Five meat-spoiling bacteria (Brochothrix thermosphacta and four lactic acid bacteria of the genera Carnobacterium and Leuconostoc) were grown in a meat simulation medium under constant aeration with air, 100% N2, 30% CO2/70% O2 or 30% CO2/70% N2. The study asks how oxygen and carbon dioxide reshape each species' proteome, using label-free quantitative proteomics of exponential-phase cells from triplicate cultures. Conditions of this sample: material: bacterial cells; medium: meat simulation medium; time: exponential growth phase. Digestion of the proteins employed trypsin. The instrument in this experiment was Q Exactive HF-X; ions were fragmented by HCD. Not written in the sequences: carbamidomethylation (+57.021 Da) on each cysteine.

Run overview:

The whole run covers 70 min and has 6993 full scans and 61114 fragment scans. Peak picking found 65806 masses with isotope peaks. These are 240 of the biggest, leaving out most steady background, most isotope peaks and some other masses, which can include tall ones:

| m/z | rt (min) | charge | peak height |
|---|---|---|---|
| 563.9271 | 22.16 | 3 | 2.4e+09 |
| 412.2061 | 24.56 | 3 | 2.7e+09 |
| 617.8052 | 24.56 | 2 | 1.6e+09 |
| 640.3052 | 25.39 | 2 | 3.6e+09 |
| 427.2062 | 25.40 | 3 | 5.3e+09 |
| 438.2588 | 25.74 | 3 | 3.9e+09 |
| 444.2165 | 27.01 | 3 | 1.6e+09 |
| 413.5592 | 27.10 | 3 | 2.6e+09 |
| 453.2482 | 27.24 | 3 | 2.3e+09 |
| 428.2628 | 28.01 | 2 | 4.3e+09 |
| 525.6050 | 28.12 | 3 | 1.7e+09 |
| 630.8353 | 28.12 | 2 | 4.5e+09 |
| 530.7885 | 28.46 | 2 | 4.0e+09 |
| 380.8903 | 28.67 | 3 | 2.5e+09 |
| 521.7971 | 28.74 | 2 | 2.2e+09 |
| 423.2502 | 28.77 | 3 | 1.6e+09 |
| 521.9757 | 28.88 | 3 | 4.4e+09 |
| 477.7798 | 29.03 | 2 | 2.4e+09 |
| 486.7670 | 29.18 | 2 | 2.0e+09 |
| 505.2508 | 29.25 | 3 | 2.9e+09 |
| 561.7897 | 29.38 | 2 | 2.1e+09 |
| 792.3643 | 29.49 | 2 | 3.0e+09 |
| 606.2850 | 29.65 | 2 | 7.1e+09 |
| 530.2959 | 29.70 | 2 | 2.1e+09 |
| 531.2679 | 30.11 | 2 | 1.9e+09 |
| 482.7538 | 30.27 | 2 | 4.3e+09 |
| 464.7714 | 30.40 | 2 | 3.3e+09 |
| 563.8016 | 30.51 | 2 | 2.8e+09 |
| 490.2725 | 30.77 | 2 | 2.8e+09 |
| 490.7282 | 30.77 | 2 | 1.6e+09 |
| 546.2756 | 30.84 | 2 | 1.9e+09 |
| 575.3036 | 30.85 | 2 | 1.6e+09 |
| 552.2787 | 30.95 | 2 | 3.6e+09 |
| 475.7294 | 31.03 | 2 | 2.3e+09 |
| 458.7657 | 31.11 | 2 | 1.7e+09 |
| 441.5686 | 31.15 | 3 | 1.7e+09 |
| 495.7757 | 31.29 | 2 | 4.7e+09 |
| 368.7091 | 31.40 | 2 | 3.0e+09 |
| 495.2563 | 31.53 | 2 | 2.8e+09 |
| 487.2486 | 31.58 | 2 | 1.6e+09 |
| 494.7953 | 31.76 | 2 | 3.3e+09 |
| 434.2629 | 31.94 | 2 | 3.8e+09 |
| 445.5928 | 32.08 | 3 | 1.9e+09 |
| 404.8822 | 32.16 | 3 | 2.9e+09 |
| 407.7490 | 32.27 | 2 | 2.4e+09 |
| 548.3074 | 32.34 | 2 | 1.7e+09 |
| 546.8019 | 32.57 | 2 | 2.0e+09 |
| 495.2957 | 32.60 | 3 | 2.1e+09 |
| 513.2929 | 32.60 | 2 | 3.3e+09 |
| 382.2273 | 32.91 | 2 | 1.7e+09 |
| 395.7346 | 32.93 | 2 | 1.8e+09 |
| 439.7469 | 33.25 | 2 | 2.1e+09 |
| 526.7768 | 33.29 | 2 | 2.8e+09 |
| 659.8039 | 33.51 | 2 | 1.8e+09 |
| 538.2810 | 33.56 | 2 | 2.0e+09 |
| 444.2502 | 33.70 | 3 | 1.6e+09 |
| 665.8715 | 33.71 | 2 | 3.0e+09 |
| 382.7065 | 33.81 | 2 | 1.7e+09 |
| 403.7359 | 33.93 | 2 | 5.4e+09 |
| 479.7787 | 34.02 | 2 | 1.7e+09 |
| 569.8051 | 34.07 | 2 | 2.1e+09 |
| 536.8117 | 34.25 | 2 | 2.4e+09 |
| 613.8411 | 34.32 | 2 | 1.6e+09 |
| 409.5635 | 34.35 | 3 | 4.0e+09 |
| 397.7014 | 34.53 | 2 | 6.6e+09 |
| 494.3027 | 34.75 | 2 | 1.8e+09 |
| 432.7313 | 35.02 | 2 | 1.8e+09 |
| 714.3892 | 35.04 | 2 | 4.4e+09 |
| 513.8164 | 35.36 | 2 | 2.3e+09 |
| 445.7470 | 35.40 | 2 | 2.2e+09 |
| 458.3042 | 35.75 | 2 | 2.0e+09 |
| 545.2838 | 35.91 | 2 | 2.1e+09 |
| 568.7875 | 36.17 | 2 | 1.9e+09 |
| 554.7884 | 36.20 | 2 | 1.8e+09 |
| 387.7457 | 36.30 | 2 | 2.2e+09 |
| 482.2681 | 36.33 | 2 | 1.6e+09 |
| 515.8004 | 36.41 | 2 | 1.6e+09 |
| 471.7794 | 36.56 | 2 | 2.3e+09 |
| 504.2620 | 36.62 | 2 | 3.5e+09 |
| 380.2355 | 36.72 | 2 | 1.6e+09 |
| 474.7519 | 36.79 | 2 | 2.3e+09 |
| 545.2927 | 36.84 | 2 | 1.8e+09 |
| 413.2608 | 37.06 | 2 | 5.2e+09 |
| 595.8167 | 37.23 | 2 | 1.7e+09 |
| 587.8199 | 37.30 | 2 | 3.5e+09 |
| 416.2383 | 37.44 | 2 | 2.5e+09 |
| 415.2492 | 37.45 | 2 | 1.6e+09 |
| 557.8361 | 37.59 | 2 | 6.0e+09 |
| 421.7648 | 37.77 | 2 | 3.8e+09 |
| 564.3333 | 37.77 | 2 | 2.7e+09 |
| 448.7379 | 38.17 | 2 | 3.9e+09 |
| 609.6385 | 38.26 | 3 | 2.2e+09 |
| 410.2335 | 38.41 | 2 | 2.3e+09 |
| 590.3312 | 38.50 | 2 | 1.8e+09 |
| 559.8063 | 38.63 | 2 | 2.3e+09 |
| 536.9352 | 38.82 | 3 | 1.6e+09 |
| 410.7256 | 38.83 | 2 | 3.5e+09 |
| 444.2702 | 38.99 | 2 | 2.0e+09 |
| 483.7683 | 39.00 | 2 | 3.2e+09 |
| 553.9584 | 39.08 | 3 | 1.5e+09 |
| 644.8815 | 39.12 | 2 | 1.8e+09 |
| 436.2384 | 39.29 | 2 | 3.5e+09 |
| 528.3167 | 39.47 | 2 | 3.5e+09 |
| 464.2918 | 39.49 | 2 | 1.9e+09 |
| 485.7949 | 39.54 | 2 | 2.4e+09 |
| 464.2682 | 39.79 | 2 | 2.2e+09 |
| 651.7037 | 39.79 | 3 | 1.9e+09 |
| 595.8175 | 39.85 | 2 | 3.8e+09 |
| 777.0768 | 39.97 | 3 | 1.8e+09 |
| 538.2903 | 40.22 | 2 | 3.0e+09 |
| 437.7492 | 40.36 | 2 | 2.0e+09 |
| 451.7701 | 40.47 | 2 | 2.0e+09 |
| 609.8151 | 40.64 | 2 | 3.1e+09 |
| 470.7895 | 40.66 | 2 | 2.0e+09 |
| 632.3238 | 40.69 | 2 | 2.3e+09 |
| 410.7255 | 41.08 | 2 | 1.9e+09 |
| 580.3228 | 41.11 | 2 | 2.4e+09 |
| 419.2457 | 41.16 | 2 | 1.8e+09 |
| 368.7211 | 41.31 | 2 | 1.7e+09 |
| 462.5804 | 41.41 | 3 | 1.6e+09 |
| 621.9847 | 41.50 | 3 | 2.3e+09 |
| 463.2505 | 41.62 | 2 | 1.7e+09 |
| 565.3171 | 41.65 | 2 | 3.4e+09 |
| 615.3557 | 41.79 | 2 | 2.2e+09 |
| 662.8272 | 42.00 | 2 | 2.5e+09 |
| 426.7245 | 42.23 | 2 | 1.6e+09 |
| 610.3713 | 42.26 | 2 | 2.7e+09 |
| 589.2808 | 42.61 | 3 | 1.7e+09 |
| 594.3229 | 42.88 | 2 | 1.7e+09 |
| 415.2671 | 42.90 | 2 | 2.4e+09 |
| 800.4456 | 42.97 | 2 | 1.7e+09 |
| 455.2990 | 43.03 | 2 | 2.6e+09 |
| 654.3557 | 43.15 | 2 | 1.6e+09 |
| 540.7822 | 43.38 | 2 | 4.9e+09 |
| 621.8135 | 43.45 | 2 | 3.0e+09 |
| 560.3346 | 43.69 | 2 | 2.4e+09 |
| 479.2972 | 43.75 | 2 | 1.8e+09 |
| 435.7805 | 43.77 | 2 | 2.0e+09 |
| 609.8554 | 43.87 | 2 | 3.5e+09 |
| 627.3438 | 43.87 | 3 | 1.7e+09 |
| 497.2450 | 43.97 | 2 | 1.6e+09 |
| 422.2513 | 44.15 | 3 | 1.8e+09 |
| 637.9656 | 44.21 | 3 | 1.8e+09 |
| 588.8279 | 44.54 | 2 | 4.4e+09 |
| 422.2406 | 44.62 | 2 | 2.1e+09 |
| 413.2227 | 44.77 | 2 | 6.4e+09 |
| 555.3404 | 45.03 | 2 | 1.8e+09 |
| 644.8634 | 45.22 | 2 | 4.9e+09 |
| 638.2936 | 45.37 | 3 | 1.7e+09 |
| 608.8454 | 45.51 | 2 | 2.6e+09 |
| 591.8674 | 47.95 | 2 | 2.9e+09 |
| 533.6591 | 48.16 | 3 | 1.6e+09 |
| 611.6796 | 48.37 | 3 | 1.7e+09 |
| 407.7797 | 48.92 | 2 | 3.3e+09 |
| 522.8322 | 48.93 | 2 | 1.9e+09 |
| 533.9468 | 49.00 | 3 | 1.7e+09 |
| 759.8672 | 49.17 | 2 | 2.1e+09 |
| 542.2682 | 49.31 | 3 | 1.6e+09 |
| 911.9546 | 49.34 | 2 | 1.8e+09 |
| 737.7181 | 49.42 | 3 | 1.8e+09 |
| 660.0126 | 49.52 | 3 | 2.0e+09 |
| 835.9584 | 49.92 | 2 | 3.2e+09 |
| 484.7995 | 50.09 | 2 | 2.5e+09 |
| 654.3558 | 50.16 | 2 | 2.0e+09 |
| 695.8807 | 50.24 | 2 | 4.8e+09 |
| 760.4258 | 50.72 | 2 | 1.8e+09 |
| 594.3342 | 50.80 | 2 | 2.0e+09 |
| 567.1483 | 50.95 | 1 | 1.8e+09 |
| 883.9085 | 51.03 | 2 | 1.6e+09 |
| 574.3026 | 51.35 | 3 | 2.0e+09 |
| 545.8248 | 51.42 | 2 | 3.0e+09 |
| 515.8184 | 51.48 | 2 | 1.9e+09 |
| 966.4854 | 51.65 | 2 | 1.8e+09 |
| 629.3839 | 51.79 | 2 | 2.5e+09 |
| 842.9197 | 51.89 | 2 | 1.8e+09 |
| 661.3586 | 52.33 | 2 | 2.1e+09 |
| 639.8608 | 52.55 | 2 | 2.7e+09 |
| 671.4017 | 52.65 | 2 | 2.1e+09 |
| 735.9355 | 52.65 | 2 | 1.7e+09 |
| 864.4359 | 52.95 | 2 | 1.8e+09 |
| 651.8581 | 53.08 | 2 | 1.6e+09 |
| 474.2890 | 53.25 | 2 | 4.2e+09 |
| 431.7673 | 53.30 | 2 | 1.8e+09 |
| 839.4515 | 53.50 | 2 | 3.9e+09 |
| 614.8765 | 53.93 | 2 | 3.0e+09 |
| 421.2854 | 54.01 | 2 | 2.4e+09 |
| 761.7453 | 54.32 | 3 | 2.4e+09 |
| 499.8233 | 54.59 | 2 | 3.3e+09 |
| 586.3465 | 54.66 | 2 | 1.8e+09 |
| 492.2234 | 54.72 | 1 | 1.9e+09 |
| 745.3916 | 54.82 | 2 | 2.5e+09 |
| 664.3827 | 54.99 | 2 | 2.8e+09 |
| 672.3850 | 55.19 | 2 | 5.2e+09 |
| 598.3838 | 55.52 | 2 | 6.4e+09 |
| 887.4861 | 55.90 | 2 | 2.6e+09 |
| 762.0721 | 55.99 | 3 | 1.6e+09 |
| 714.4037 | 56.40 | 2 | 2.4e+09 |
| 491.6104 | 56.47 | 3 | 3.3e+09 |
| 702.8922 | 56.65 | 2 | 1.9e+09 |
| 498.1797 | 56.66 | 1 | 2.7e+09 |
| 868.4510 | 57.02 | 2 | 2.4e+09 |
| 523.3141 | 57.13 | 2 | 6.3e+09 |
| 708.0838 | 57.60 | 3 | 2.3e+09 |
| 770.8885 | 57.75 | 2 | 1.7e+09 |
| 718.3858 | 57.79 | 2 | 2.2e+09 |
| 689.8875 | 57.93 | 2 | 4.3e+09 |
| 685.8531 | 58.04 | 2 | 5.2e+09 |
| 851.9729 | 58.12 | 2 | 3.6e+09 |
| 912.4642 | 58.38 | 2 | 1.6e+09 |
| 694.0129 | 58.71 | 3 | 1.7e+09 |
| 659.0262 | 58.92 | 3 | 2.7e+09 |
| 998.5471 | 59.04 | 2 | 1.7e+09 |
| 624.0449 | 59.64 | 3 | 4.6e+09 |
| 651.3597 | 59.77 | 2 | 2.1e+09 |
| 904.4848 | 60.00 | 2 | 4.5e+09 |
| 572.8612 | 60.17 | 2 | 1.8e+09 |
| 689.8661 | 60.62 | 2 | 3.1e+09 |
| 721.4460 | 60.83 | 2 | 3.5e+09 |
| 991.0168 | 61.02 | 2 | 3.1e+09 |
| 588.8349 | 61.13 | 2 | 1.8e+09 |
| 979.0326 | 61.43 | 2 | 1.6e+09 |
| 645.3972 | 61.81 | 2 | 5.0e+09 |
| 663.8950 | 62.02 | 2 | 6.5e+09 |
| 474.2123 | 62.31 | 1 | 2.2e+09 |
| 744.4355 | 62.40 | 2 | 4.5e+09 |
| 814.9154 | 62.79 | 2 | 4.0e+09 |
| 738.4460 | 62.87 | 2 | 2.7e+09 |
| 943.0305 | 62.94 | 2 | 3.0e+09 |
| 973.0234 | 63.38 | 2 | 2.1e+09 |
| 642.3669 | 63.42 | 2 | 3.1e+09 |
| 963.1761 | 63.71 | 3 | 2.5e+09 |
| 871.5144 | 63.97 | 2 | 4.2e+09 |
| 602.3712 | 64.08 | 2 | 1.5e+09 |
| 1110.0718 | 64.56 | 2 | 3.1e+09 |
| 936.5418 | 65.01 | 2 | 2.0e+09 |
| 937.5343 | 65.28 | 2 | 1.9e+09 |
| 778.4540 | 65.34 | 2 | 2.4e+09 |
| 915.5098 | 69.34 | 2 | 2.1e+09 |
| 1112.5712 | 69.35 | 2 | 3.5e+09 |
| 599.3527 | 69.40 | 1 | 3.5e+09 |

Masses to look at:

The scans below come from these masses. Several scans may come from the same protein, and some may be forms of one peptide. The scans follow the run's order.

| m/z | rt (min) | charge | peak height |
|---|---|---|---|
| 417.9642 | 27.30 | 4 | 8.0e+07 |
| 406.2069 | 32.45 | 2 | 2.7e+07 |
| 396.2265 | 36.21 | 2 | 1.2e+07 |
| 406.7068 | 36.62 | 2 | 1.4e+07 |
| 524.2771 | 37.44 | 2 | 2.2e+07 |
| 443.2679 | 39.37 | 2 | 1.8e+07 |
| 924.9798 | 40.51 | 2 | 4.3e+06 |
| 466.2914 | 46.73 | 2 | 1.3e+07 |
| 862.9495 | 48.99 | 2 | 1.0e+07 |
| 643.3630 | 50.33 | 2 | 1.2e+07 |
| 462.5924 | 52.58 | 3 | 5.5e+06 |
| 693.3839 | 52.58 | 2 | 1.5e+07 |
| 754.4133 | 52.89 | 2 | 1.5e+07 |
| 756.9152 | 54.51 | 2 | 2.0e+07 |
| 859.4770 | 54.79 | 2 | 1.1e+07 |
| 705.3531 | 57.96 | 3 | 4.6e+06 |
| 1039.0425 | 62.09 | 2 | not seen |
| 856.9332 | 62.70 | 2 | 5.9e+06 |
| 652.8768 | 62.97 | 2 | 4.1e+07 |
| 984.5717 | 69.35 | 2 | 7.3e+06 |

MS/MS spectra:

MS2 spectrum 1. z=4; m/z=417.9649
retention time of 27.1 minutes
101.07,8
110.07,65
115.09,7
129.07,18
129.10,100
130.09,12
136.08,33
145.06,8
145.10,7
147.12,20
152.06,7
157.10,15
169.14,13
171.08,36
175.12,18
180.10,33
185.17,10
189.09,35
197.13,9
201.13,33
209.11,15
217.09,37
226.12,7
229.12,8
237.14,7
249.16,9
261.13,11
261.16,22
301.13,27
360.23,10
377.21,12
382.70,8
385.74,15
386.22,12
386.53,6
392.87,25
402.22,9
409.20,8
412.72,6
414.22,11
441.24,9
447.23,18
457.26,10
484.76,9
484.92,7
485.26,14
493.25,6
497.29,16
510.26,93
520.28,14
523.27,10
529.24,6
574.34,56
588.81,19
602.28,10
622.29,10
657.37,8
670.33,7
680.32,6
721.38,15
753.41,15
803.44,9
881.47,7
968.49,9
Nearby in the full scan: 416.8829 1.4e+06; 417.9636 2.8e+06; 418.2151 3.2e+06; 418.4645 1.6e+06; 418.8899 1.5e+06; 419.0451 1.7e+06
Fragment matches: none made
Best candidate: unknown

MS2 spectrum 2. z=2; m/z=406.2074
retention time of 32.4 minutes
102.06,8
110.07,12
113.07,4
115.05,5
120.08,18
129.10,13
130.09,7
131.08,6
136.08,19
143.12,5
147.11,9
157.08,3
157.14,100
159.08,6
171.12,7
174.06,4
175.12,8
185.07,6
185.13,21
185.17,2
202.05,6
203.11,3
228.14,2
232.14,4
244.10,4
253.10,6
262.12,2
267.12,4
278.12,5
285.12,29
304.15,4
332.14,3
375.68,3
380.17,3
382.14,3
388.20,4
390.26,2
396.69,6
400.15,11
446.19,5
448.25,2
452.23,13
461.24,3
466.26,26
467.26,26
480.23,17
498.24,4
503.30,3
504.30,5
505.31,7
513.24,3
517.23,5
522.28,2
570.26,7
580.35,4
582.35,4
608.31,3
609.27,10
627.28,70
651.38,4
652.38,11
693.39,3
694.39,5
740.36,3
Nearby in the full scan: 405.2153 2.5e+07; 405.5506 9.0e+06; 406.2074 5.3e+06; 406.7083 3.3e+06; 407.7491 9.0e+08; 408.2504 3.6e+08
Fragment matches:
- 285.12: y2
- 400.15: y3
- 513.24: y4
- 570.26: y5
- 627.28: y6
- 740.36: y7
- 185.13: b2
- 267.12: y2-H2O
- 382.14: y3-H2O
- 609.27: y6-H2O
- 157.14: a2
- 115.05: internal GG
- 143.12: internal LG-CO
- 171.12: internal LG
- 228.14: internal LGG
- 253.10: internal DH
- 102.06: imm(E)
- 110.07: imm(H)
Best candidate: ALGGLDHE
Reliability: very high, 99%

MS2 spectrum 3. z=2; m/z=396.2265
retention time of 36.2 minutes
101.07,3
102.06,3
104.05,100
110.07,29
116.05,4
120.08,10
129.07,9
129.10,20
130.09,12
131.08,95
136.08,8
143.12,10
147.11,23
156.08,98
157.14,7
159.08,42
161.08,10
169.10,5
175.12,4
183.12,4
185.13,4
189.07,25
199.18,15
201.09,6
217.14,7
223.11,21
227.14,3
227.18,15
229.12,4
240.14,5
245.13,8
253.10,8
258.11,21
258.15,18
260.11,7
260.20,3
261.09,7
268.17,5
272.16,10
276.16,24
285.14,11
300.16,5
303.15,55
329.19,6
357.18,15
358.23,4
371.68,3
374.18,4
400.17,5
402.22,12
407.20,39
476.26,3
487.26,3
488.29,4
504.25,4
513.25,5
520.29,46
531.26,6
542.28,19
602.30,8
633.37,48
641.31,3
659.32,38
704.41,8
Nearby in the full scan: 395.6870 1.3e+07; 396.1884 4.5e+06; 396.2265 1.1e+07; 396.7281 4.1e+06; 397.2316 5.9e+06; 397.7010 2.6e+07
Fragment matches:
- 147.11: y1
- 276.16: y2
- 407.20: y3
- 520.29: y4
- 633.37: y5
- 704.41: y6
- 159.08: b2
- 272.16: b3
- 129.10: y1-H2O
- 130.09: y1-NH3
- 258.15: y2-H2O
- 131.08: a2
- 157.14: internal AL-CO
- 185.13: internal AL
- 199.18: internal LL-CO
- 217.14: internal LM-CO
- 227.18: internal LL
- 245.13: internal LM
- 261.09: internal ME
- 374.18: internal LME
- 487.26: internal LLME
- 102.06: imm(E)
- 104.05: imm(M)
Best candidate: SALLMEK
Reliability: very high, 99%

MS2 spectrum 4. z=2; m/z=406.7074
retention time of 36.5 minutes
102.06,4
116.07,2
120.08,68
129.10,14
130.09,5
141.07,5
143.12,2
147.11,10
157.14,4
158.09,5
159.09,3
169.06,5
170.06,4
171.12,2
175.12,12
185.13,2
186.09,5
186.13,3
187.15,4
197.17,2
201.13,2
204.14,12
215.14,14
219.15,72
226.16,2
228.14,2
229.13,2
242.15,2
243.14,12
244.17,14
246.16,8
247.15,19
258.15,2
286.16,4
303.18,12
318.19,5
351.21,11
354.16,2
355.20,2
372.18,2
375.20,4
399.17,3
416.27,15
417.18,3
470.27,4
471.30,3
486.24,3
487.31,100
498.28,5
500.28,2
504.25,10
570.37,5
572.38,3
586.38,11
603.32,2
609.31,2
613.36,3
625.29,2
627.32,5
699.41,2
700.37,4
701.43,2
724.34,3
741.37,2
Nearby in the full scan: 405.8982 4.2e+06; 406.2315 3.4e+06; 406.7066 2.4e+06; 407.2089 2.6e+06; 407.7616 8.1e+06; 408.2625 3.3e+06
Fragment matches:
- 147.11: y1
- 204.14: y2
- 351.21: y3
- 498.28: y4
- 627.32: y5
- 741.37: y6
- 186.09: b2
- 129.10: y1-H2O
- 130.09: y1-NH3
- 186.13: y2-H2O
- 609.31: y5-H2O
- 724.34: y6-NH3
- 169.06: b2-NH3
- 158.09: a2
- 102.06: imm(E)
- 120.08: imm(F)
Best candidate: ANEFFGK
Reliability: very high, 99%
Another precursor seems to contribute: KIEELVEEAR, charge 3, m/z 405.90; its peaks: y1 175.12, y2 246.16, y3 375.20, b4 500.28, y4 504.25, y5 603.32, b5 613.36

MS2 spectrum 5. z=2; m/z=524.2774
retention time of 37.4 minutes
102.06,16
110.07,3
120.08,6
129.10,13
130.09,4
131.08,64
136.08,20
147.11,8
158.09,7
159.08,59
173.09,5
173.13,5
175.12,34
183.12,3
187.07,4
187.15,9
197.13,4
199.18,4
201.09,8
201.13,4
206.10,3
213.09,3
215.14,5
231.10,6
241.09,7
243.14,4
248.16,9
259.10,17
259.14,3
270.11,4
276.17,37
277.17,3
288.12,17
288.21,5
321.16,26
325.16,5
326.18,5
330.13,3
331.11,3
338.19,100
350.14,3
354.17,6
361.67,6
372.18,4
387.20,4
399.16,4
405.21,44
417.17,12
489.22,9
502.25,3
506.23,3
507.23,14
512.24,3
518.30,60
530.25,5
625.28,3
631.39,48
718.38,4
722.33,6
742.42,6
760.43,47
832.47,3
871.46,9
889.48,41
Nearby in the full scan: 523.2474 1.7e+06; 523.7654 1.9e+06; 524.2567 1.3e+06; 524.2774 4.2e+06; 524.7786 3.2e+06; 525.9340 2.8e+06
Fragment matches:
- 175.12: y1
- 276.17: y2
- 405.21: y3
- 518.30: y4
- 631.39: y5
- 760.43: y6
- 889.48: y7
- 159.08: b2
- 288.12: b3
- 417.17: b4
- 530.25: b5
- 158.09: y1-NH3
- 259.14: y2-NH3
- 387.20: y3-H2O
- 742.42: y6-H2O
- 871.46: y7-H2O
- 270.11: b3-H2O
- 399.16: b4-H2O
- 512.24: b5-H2O
- 131.08: a2
- 502.25: a5
- 173.09: internal AE-CO
- 201.09: internal AE
- 213.09: internal ET-H2O
- 215.14: internal EL-CO
- 231.10: internal ET
- 241.09: internal EE-H2O
- 243.14: internal EL
- 259.10: internal EE
- 330.13: internal AEE
- 354.17: internal EEL-H2O
- 372.18: internal EEL
- 102.06: imm(E)
Best candidate: SAEELIETR
Reliability: very high, 99%

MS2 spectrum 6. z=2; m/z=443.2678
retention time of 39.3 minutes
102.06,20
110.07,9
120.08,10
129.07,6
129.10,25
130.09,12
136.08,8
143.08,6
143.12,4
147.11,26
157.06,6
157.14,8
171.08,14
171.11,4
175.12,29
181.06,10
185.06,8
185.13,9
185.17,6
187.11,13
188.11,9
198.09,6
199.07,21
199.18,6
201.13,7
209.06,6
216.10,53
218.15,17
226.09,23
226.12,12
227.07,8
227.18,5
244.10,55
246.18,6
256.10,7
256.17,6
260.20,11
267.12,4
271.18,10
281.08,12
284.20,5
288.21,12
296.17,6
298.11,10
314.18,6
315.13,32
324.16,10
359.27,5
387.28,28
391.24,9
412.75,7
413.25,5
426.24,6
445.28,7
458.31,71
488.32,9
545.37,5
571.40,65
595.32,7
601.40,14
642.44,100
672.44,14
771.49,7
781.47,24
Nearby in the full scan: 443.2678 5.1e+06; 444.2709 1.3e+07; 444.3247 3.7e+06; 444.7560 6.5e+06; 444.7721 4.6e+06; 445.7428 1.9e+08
Fragment matches:
- 175.12: y1
- 288.21: y2
- 387.28: y3
- 458.31: y4
- 571.40: y5
- 642.44: y6
- 771.49: y7
- 244.10: b2
- 315.13: b3
- 271.18: y2-NH3
- 226.09: b2-H2O
- 227.07: b2-NH3
- 298.11: b3-NH3
- 216.10: a2
- 143.12: internal AV-CO
- 157.14: internal AL-CO
- 171.11: internal AV
- 185.13: internal AL
- 256.17: internal ALA
- 284.20: internal LAV
- 296.17: internal EAL-H2O
- 314.18: internal EAL
- 102.06: imm(E)
Best candidate: NEALAVIR
Reliability: very high, 99%

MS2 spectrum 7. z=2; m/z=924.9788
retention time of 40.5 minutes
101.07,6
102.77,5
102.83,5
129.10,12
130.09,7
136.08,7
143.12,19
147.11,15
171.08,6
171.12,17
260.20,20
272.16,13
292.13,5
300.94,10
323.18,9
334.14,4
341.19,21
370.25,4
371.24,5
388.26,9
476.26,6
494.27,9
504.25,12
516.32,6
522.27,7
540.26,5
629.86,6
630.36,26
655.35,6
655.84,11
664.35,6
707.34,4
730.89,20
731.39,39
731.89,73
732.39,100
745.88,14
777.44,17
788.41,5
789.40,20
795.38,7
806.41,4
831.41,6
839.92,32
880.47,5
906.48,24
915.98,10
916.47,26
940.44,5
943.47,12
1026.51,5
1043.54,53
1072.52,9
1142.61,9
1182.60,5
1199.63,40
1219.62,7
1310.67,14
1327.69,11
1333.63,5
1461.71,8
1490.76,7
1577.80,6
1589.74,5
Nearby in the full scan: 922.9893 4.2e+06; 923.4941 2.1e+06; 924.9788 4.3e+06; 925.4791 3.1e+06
Fragment matches:
- 147.11: y1
- 260.20: y2
- 388.26: y3
- 516.32: y4
- 630.36: y5
- 777.44: y6
- 906.48: y7
- 1043.54: y8
- 1142.61: y9
- 1199.63: y10
- 1327.69: y11
- 664.35: y11^2+
- 1490.76: y12
- 745.88: y12^2+
- 1577.80: y13
- 789.40: y13^2+
- 839.92: y14^2+
- 171.12: b2
- 272.16: b3
- 522.27: b5
- 707.34: b7
- 806.41: b8
- 943.47: b9
- 1072.52: b10
- 1333.63: b12
- 1461.71: b13
- 1589.74: b14
- 795.38: b14^2+
- 129.10: y1-H2O
- 130.09: y1-NH3
- 370.25: y3-H2O
- 371.24: y3-NH3
- 1026.51: y8-NH3
- 1182.60: y10-NH3
- 1310.67: y11-NH3
- 655.35: y11-H2O^2+
- 655.84: y11-NH3^2+
- 831.41: y14-NH3^2+
- 341.19: b4-H2O
- 504.25: b5-H2O
- 788.41: b8-H2O
- 143.12: a2
- 494.27: a5
- 915.98: parent-H2O^2+
- 916.47: parent-NH3^2+
- 292.13: internal YQ
- 101.07: imm(Q)
- 136.08: imm(Y)
Best candidate: GITSYQGVHEFNQQLK
Reliability: very high, 99%

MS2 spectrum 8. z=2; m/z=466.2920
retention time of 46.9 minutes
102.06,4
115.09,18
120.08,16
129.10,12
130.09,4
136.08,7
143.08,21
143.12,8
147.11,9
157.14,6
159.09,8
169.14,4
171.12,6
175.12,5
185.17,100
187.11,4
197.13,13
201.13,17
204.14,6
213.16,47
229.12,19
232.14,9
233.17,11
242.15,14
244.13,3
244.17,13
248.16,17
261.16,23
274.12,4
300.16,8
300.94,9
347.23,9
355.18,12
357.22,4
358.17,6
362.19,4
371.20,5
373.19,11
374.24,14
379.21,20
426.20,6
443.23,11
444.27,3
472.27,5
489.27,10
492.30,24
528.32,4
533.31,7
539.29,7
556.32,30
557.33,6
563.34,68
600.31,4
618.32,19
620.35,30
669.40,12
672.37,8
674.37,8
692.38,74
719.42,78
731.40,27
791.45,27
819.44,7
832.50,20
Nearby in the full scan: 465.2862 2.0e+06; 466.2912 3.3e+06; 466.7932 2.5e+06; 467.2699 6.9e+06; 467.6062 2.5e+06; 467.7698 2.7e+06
Fragment matches:
- 147.11: y1
- 248.16: y2
- 347.23: y3
- 533.31: y4
- 620.35: y5
- 719.42: y6
- 832.50: y7
- 213.16: b2
- 129.10: y1-H2O
- 130.09: y1-NH3
- 185.17: a2
- 355.18: internal VSW-H2O
- 373.19: internal VSW
- 159.09: imm(W)
Best candidate: VLVSWVTK
Reliability: very high, 99%

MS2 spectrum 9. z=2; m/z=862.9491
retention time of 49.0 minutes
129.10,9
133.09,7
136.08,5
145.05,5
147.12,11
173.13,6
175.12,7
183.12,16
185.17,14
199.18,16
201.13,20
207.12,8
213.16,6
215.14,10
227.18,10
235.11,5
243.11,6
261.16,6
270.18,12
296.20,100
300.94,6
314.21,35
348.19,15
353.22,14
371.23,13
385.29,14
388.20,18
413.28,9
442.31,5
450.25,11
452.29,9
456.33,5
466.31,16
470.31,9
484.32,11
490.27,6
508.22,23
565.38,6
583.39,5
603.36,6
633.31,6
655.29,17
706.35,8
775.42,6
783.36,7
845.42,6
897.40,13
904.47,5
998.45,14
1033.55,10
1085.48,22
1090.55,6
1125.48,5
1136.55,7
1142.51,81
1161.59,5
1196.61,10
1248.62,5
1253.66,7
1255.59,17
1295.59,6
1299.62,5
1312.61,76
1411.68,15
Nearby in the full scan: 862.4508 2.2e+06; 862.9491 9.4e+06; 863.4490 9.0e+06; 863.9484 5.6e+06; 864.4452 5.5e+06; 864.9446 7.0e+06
Fragment matches:
- 147.12: y1
- 261.16: y2
- 348.19: y3
- 508.22: y4
- 655.29: y5
- 783.36: y6
- 897.40: y7
- 998.45: y8
- 1085.48: y9
- 1142.51: y10
- 1255.59: y11
- 1312.61: y12
- 1411.68: y13
- 706.35: y13^2+
- 201.13: b2
- 314.21: b3
- 413.28: b4
- 470.31: b5
- 583.39: b6
- 129.10: y1-H2O
- 1125.48: y10-NH3
- 1295.59: y12-NH3
- 183.12: b2-H2O
- 296.20: b3-H2O
- 452.29: b5-H2O
- 565.38: b6-H2O
- 173.13: a2
- 385.29: a4
- 442.31: a5
- 185.17: internal LV-CO
- 213.16: internal LV
- 215.14: internal TL
- 243.11: internal NQ
- 270.18: internal LVG
- 371.23: internal TLVG
Best candidate: VTLVGLGSTNQFCSNK
Reliability: very high, 99%

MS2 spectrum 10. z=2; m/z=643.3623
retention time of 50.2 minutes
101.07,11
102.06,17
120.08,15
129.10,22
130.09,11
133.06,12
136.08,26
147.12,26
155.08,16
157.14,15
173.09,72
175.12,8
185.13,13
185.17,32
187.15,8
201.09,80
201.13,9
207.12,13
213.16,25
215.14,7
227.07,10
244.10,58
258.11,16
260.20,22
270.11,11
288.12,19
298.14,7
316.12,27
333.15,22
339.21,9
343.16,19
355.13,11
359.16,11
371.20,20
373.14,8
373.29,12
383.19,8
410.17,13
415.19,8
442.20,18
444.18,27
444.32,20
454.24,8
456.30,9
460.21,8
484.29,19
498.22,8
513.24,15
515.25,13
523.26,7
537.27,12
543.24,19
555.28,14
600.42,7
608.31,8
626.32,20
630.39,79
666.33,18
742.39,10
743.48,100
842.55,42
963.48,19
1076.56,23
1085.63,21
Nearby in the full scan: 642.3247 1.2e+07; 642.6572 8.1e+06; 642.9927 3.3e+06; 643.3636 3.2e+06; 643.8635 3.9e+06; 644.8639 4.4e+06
Fragment matches:
- 147.12: y1
- 260.20: y2
- 373.29: y3
- 444.32: y4
- 630.39: y6
- 743.48: y7
- 842.55: y8
- 1085.63: y10
- 201.09: b2
- 316.12: b3
- 444.18: b4
- 543.24: b5
- 129.10: y1-H2O
- 130.09: y1-NH3
- 173.09: a2
- 288.12: a3
- 515.25: a5
- 258.11: internal GEA
- 343.16: internal DQV
- 355.13: internal EDQ-H2O
- 373.14: internal EDQ
- 101.07: imm(Q)
- 102.06: imm(E)
Best candidate: AEDQVIGEALLK
Reliability: very high, 99%

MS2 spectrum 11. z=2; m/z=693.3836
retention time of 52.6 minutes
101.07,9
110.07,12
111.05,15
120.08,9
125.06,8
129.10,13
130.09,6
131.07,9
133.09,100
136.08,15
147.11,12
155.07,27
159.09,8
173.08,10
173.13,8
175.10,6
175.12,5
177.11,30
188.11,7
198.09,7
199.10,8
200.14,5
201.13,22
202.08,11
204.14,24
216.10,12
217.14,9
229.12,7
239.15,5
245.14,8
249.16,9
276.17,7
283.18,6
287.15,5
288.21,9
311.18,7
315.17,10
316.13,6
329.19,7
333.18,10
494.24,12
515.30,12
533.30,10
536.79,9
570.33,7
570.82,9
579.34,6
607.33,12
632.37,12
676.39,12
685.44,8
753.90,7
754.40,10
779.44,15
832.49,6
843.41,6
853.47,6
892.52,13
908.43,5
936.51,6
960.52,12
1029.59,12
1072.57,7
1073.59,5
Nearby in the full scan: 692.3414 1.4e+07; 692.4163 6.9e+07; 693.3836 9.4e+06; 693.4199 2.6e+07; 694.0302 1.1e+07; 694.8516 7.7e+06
Fragment matches:
- 147.11: y1
- 204.14: y2
- 333.18: y3
- 533.30: y5
- 632.37: y6
- 779.44: y7
- 892.52: y8
- 1029.59: y9
- 515.30: y9^2+
- 229.12: b2
- 494.24: b4
- 607.33: b5
- 754.40: b6
- 853.47: b7
- 129.10: y1-H2O
- 130.09: y1-NH3
- 315.17: y3-H2O
- 570.33: y10-H2O^2+
- 570.82: y10-NH3^2+
- 936.51: b8-H2O
- 201.13: a2
- 329.19: a3
- 579.34: a5
- 101.07: imm(Q)
- 110.07: imm(H)
- 120.08: imm(F)
Best candidate: DIQHLFVTVEGK
Reliability: very high, 99%

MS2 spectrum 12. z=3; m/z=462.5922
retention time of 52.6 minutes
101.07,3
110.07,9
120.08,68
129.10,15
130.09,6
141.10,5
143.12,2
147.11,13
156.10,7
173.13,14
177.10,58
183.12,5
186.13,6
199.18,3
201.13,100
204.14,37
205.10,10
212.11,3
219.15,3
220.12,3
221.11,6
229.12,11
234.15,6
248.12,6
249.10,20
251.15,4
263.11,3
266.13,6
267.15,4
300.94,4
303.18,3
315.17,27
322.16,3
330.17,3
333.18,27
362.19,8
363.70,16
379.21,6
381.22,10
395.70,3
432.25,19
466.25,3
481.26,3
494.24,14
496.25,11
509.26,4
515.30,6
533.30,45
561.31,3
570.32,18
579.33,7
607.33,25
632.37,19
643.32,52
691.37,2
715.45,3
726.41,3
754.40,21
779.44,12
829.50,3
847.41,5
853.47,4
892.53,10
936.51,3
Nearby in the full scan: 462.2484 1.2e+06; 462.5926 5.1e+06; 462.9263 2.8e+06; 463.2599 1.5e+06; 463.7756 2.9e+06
The same neutral mass as scan 11, in a different charge state and at about the same time. The peaks in common include scan 11's y1, y2, y3, y5, y6, y7, y8 and y9^2+.
Fragment matches:
- 147.11: y1
- 204.14: y2
- 333.18: y3
- 432.25: y4
- 533.30: y5
- 267.15: y5^2+
- 632.37: y6
- 779.44: y7
- 892.53: y8
- 515.30: y9^2+
- 579.33: y10^2+
- 229.12: b2
- 494.24: b4
- 607.33: b5
- 754.40: b6
- 853.47: b7
- 129.10: y1-H2O
- 130.09: y1-NH3
- 186.13: y2-H2O
- 315.17: y3-H2O
- 381.22: y7-H2O^2+
- 570.32: y10-H2O^2+
- 936.51: b8-H2O
- 201.13: a2
- 466.25: a4
- 726.41: a6
- 251.15: internal HL
- 266.13: internal QH
- 330.17: internal TVE
- 379.21: internal IQH
- 101.07: imm(Q)
- 110.07: imm(H)
- 120.08: imm(F)
Best candidate: DIQHLFVTVEGK
Reliability: very high, 99%

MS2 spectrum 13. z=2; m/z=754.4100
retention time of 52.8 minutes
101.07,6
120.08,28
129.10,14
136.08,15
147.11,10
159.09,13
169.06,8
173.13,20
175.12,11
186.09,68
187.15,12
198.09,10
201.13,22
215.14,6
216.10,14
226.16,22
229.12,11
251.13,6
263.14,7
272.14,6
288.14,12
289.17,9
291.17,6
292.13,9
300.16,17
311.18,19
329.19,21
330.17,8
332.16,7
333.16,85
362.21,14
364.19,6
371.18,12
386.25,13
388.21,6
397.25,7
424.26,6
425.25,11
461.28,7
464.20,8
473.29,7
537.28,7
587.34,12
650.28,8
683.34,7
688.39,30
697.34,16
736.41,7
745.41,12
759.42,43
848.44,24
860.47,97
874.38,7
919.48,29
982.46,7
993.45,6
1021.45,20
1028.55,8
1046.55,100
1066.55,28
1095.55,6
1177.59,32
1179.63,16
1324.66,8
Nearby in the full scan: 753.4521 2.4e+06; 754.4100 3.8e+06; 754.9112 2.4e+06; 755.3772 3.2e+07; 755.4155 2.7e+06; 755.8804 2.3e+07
Fragment matches:
- 147.11: y1
- 291.17: y3
- 362.21: y4
- 461.28: y5
- 848.44: y9
- 919.48: y10
- 1066.55: y11
- 1179.63: y12
- 216.10: b2
- 329.19: b3
- 129.10: y1-H2O
- 198.09: b2-H2O
- 311.18: b3-H2O
- 424.26: b4-H2O
- 425.25: b4-NH3
- 101.07: a1
- 745.41: parent-H2O^2+
- 120.08: imm(F)
Best candidate: QSILFAGCGLVAGSK
Reliability: very high, 99%

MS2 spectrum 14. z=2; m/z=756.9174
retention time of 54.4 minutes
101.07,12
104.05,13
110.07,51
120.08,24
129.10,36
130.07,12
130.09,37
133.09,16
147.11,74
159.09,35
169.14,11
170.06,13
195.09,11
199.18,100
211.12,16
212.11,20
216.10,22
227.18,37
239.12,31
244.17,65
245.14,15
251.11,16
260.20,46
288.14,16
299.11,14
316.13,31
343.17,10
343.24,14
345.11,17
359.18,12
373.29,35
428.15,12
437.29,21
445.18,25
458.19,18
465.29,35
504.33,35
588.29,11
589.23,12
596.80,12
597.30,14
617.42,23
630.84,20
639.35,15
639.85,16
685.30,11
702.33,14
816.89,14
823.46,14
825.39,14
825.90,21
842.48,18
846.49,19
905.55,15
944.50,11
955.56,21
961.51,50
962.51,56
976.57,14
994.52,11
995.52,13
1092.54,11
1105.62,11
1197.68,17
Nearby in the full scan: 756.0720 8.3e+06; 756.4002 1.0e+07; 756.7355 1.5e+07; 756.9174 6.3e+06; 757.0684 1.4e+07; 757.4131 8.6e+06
Fragment matches:
- 147.11: y1
- 244.17: y2
- 343.24: y3
- 842.48: y7
- 955.56: y8
- 1197.68: y10
- 316.13: b2
- 445.18: b3
- 129.10: y1-H2O
- 130.09: y1-NH3
- 288.14: a2
- 101.07: imm(Q)
- 159.09: imm(W)
Best candidate: WEELLEEQIVPK
Reliability: high, 90%

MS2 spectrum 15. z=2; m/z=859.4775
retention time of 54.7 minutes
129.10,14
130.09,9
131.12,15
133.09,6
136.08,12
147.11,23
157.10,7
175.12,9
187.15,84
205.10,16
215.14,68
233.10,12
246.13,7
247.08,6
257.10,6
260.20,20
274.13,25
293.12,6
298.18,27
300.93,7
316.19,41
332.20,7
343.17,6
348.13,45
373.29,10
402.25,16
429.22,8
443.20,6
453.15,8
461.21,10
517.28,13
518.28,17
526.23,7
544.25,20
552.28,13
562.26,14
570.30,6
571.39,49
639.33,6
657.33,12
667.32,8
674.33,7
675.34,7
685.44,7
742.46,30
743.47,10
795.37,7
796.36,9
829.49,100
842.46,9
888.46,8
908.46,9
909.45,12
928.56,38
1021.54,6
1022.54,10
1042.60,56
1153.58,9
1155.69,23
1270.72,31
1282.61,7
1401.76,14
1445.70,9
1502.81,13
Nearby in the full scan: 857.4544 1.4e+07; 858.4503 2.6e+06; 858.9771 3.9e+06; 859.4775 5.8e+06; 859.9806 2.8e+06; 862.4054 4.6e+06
Fragment matches:
- 147.11: y1
- 260.20: y2
- 373.29: y3
- 571.39: y5
- 685.44: y6
- 742.46: y7
- 829.49: y8
- 928.56: y9
- 1042.60: y10
- 1155.69: y11
- 1270.72: y12
- 1401.76: y13
- 1502.81: y14
- 215.14: b2
- 316.19: b3
- 562.26: b5
- 675.34: b6
- 888.46: b8
- 129.10: y1-H2O
- 130.09: y1-NH3
- 298.18: b3-H2O
- 429.22: b4-H2O
- 544.25: b5-H2O
- 657.33: b6-H2O
- 187.15: a2
- 205.10: internal TM-CO
- 233.10: internal TM
- 247.08: internal MD
- 343.17: internal DLN
- 348.13: internal TMD
- 461.21: internal LTMD
Best candidate: TLTMDLNVSGNPTLLK isolated at M+1
Reliability: very high, 99%

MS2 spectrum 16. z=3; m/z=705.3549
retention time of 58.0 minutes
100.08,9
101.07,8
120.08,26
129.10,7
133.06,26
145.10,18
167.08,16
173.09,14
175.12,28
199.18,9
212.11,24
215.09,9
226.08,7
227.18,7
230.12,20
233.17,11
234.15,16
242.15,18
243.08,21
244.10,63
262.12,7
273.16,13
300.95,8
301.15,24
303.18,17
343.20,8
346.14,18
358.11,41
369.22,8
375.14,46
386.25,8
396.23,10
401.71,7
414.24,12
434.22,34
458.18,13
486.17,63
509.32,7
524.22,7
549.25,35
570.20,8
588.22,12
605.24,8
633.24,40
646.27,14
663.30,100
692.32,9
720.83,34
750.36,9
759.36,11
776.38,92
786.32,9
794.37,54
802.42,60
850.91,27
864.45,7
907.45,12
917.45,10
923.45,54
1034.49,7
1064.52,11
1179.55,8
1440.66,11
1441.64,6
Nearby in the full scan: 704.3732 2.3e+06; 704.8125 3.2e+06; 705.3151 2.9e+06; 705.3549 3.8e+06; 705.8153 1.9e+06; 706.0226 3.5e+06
Fragment matches:
- 234.15: y2
- 802.42: y7
- 401.71: y7^2+
- 917.45: y8
- 1064.52: y9
- 1179.55: y10
- 692.32: y12^2+
- 1440.66: y13
- 720.83: y13^2+
- 794.37: y14^2+
- 850.91: y15^2+
- 907.45: y16^2+
- 173.09: b2
- 230.12: b3
- 301.15: b4
- 414.24: b5
- 129.10: y1-H2O
- 212.11: b3-H2O
- 396.23: b5-H2O
- 509.32: b6-H2O
- 145.10: a2
- 273.16: a4
- 386.25: a5
- 242.15: internal GAL
- 262.12: internal FGG
- 343.20: internal TGAL
- 120.08: imm(F)
Best candidate: ATGALLFGGFDFDPERGESK
Reliability: very high, 99%

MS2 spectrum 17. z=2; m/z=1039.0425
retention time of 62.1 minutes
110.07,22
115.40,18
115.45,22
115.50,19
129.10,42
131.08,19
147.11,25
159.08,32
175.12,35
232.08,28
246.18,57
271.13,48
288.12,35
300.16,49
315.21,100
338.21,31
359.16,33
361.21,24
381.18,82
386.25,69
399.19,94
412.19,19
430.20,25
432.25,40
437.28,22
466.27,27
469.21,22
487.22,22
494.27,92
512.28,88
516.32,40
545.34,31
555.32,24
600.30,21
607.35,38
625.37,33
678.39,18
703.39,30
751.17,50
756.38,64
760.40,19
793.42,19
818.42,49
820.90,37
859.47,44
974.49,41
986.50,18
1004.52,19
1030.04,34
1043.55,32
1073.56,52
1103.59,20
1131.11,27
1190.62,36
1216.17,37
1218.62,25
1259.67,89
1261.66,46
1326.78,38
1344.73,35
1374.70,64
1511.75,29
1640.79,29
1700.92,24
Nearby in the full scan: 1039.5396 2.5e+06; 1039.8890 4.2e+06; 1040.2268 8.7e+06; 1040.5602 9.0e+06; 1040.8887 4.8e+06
Fragment matches:
- 175.12: y1
- 516.32: y4
- 760.40: y6
- 859.47: y7
- 974.49: y8
- 1073.56: y9
- 1259.67: y11
- 1374.70: y12
- 1511.75: y13
- 756.38: y13^2+
- 1640.79: y14
- 820.90: y14^2+
- 338.21: b3
- 437.28: b4
- 703.39: b6
- 818.42: b7
- 1004.52: b9
- 1103.59: b10
- 1218.62: b11
- 986.50: b9-H2O
- 1190.62: a11
- 1030.04: parent-H2O^2+
- 110.07: imm(H)
Best candidate: [Gln->pyro-Glu]-QLLVEHDSVVDVEDVLER
Reliability: very high, 99%

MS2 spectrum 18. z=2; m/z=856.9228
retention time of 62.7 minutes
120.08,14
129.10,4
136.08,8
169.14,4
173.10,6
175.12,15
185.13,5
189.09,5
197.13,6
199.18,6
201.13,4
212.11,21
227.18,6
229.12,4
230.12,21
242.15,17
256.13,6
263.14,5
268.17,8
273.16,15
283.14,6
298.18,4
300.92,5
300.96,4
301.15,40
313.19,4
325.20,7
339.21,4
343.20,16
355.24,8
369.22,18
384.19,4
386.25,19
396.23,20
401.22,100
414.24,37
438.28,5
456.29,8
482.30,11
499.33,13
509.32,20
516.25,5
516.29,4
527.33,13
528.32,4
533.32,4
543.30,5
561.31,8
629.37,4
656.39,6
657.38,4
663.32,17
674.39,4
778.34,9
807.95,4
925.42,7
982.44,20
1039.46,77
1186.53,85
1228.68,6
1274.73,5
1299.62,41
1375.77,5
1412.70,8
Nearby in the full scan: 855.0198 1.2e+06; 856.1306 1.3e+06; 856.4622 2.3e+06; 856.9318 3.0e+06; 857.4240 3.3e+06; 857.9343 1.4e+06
Compared with scan 16, the neutral mass is about 401.21 Da lighter. The peaks in common include scan 16's b2, b3, b4 and b5. Shifted by that mass: scan 16's y9 to 663.32 (y5 here), y10 to 778.34 (y6 here), y13 to 1039.46 (y9 here).
Fragment matches:
- 175.12: y1
- 401.22: y3
- 516.25: y4
- 663.32: y5
- 778.34: y6
- 925.42: y7
- 982.44: y8
- 1039.46: y9
- 1186.53: y10
- 1299.62: y11
- 1412.70: y12
- 173.10: b2
- 230.12: b3
- 301.15: b4
- 414.24: b5
- 527.33: b6
- 674.39: b7
- 384.19: y3-NH3
- 212.11: b3-H2O
- 283.14: b4-H2O
- 396.23: b5-H2O
- 509.32: b6-H2O
- 656.39: b7-H2O
- 273.16: a4
- 386.25: a5
- 499.33: a6
- 185.13: internal AL
- 199.18: internal LL-CO
- 227.18: internal LL
- 242.15: internal GAL
- 343.20: internal TGAL
- 355.24: internal GALL
- 120.08: imm(F)
Best candidate: ATGALLFGGFDFDPER
Reliability: high, 90%

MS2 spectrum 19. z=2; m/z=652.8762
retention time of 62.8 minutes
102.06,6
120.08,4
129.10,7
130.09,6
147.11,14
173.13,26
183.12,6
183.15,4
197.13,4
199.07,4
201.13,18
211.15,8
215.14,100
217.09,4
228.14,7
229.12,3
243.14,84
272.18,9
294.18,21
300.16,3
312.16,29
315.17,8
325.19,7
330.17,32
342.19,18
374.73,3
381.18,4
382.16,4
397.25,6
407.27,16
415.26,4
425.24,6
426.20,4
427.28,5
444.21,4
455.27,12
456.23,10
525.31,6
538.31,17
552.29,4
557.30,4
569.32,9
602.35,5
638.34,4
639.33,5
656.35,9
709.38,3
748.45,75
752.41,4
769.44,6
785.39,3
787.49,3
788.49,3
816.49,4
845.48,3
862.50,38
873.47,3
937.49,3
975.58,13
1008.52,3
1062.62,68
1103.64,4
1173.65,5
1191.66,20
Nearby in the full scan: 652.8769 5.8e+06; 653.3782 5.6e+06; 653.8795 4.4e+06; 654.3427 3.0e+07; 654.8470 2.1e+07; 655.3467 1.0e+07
Fragment matches:
- 147.11: y1
- 294.18: y2
- 407.27: y3
- 538.31: y4
- 748.45: y6
- 374.73: y6^2+
- 862.50: y7
- 975.58: y8
- 1062.62: y9
- 1191.66: y10
- 243.14: b2
- 330.17: b3
- 557.30: b5
- 129.10: y1-H2O
- 130.09: y1-NH3
- 845.48: y7-NH3
- 1173.65: y10-H2O
- 312.16: b3-H2O
- 425.24: b4-H2O
- 215.14: a2
- 173.13: internal SL-CO
- 183.12: internal SL-H2O
- 183.15: internal PL-CO
- 199.07: internal ES-H2O
- 201.13: internal SL
- 211.15: internal PL
- 217.09: internal ES
- 228.14: internal LN
- 315.17: internal SLN
- 325.19: internal LNP
- 342.19: internal PLM
- 444.21: internal ESLN
- 455.27: internal PLMI
- 456.23: internal NPLM
- 602.35: internal PLMIF
- 102.06: imm(E)
- 120.08: imm(F)
Best candidate: IESLNPLMIFK
Reliability: very high, 99%

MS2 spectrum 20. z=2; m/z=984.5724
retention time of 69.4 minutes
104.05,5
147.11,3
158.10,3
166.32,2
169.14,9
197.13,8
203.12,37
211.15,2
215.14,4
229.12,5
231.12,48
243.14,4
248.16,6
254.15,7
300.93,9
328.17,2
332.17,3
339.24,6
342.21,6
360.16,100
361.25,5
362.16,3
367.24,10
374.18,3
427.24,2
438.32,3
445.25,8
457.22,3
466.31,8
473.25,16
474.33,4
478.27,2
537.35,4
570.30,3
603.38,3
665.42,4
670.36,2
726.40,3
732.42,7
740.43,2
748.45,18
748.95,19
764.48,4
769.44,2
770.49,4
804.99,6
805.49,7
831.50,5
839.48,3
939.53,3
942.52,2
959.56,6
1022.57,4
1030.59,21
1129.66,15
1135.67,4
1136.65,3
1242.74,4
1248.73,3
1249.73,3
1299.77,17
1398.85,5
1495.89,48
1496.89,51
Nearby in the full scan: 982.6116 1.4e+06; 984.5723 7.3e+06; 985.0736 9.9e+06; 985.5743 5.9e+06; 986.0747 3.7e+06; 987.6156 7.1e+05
Fragment matches:
- 147.11: y1
- 248.16: y2
- 361.25: y3
- 603.38: y5
- 732.42: y6
- 831.50: y7
- 959.56: y8
- 1030.59: y9
- 1129.66: y10
- 1242.74: y11
- 1299.77: y12
- 1398.85: y13
- 1495.89: y14
- 748.45: y14^2+
- 804.99: y15^2+
- 231.12: b2
- 360.16: b3
- 473.25: b4
- 570.30: b5
- 726.40: b7
- 839.48: b8
- 942.52: y8-NH3
- 203.12: a2
- 332.17: a3
- 445.25: a4
- 169.14: internal PV-CO
- 197.13: internal PV
- 211.15: internal LP
- 215.14: internal LT
- 229.12: internal VE
- 243.14: internal EL
- 254.15: internal PVG
- 342.21: internal VEL
- 367.24: internal LPVG
- 466.31: internal PVGLV
- 537.35: internal PVGLVA
- 104.05: imm(M)
- 748.95: y14^2+ 13C
- 805.49: y15^2+ 13C
- 1496.89: y14 13C
Best candidate: MVELPVGLVAQVEELLTK
Reliability: very high, 99%

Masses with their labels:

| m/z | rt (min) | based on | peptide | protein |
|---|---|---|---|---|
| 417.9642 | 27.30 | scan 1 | unknown | - |
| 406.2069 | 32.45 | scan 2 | ALGGLDHE | isochorismate synthase (A0AAW8RAE1) |
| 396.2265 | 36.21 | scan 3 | SALLMEK | isochorismate synthase (A0AAW8RAE1) |
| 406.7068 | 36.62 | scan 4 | ANEFFGK | isochorismate synthase (A0AAW8RAE1) |
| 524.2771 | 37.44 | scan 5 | SAEELIETR | isochorismate synthase (A0AAW8RAE1) |
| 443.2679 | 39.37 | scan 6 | NEALAVIR | isochorismate synthase (A0AAW8RAE1) |
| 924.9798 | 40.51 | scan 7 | GITSYQGVHEFNQQLK | isochorismate synthase (A0AAW8RAE1) |
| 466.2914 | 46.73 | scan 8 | VLVSWVTK | isochorismate synthase (A0AAW8RAE1) |
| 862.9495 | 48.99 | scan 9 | VTLVGLGSTNQFCSNK | isochorismate synthase (A0AAW8RAE1) |
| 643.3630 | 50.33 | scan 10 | AEDQVIGEALLK | isochorismate synthase (A0AAW8RAE1) |
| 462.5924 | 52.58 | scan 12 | DIQHLFVTVEGK | isochorismate synthase (A0AAW8RAE1) |
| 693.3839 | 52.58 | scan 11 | DIQHLFVTVEGK | isochorismate synthase (A0AAW8RAE1) |
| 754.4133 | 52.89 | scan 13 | QSILFAGCGLVAGSK | isochorismate synthase (A0AAW8RAE1) |
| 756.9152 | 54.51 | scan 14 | WEELLEEQIVPK | isochorismate synthase (A0AAW8RAE1) |
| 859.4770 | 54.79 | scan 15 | TLTMDLNVSGNPTLLK isolated at M+1 | isochorismate synthase (A0AAW8RAE1) |
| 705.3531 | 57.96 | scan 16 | ATGALLFGGFDFDPERGESK | isochorismate synthase (A0AAW8RAE1) |
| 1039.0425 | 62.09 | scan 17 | [Gln->pyro-Glu]-QLLVEHDSVVDVEDVLER | isochorismate synthase (A0AAW8RAE1) |
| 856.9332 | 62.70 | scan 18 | ATGALLFGGFDFDPER | isochorismate synthase (A0AAW8RAE1) |
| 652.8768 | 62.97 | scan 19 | IESLNPLMIFK | isochorismate synthase (A0AAW8RAE1) |
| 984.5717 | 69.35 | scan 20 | MVELPVGLVAQVEELLTK | isochorismate synthase (A0AAW8RAE1) |

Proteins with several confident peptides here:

- Scans 2, 3, 4, 5, 6, 7, 8, 9, 10, 11, 12, 13, 14, 15, 16, 17, 18, 19 and 20: 18 peptides of isochorismate synthase (MX635_02480, A0AAW8RAE1). These scans cover residues 1-18, 22-40, 60-91, 102-121, 163-181, 223-240, 292-303, 324-339, 342-353, 379-386, 417-447 and 456-463 of its 463 residues.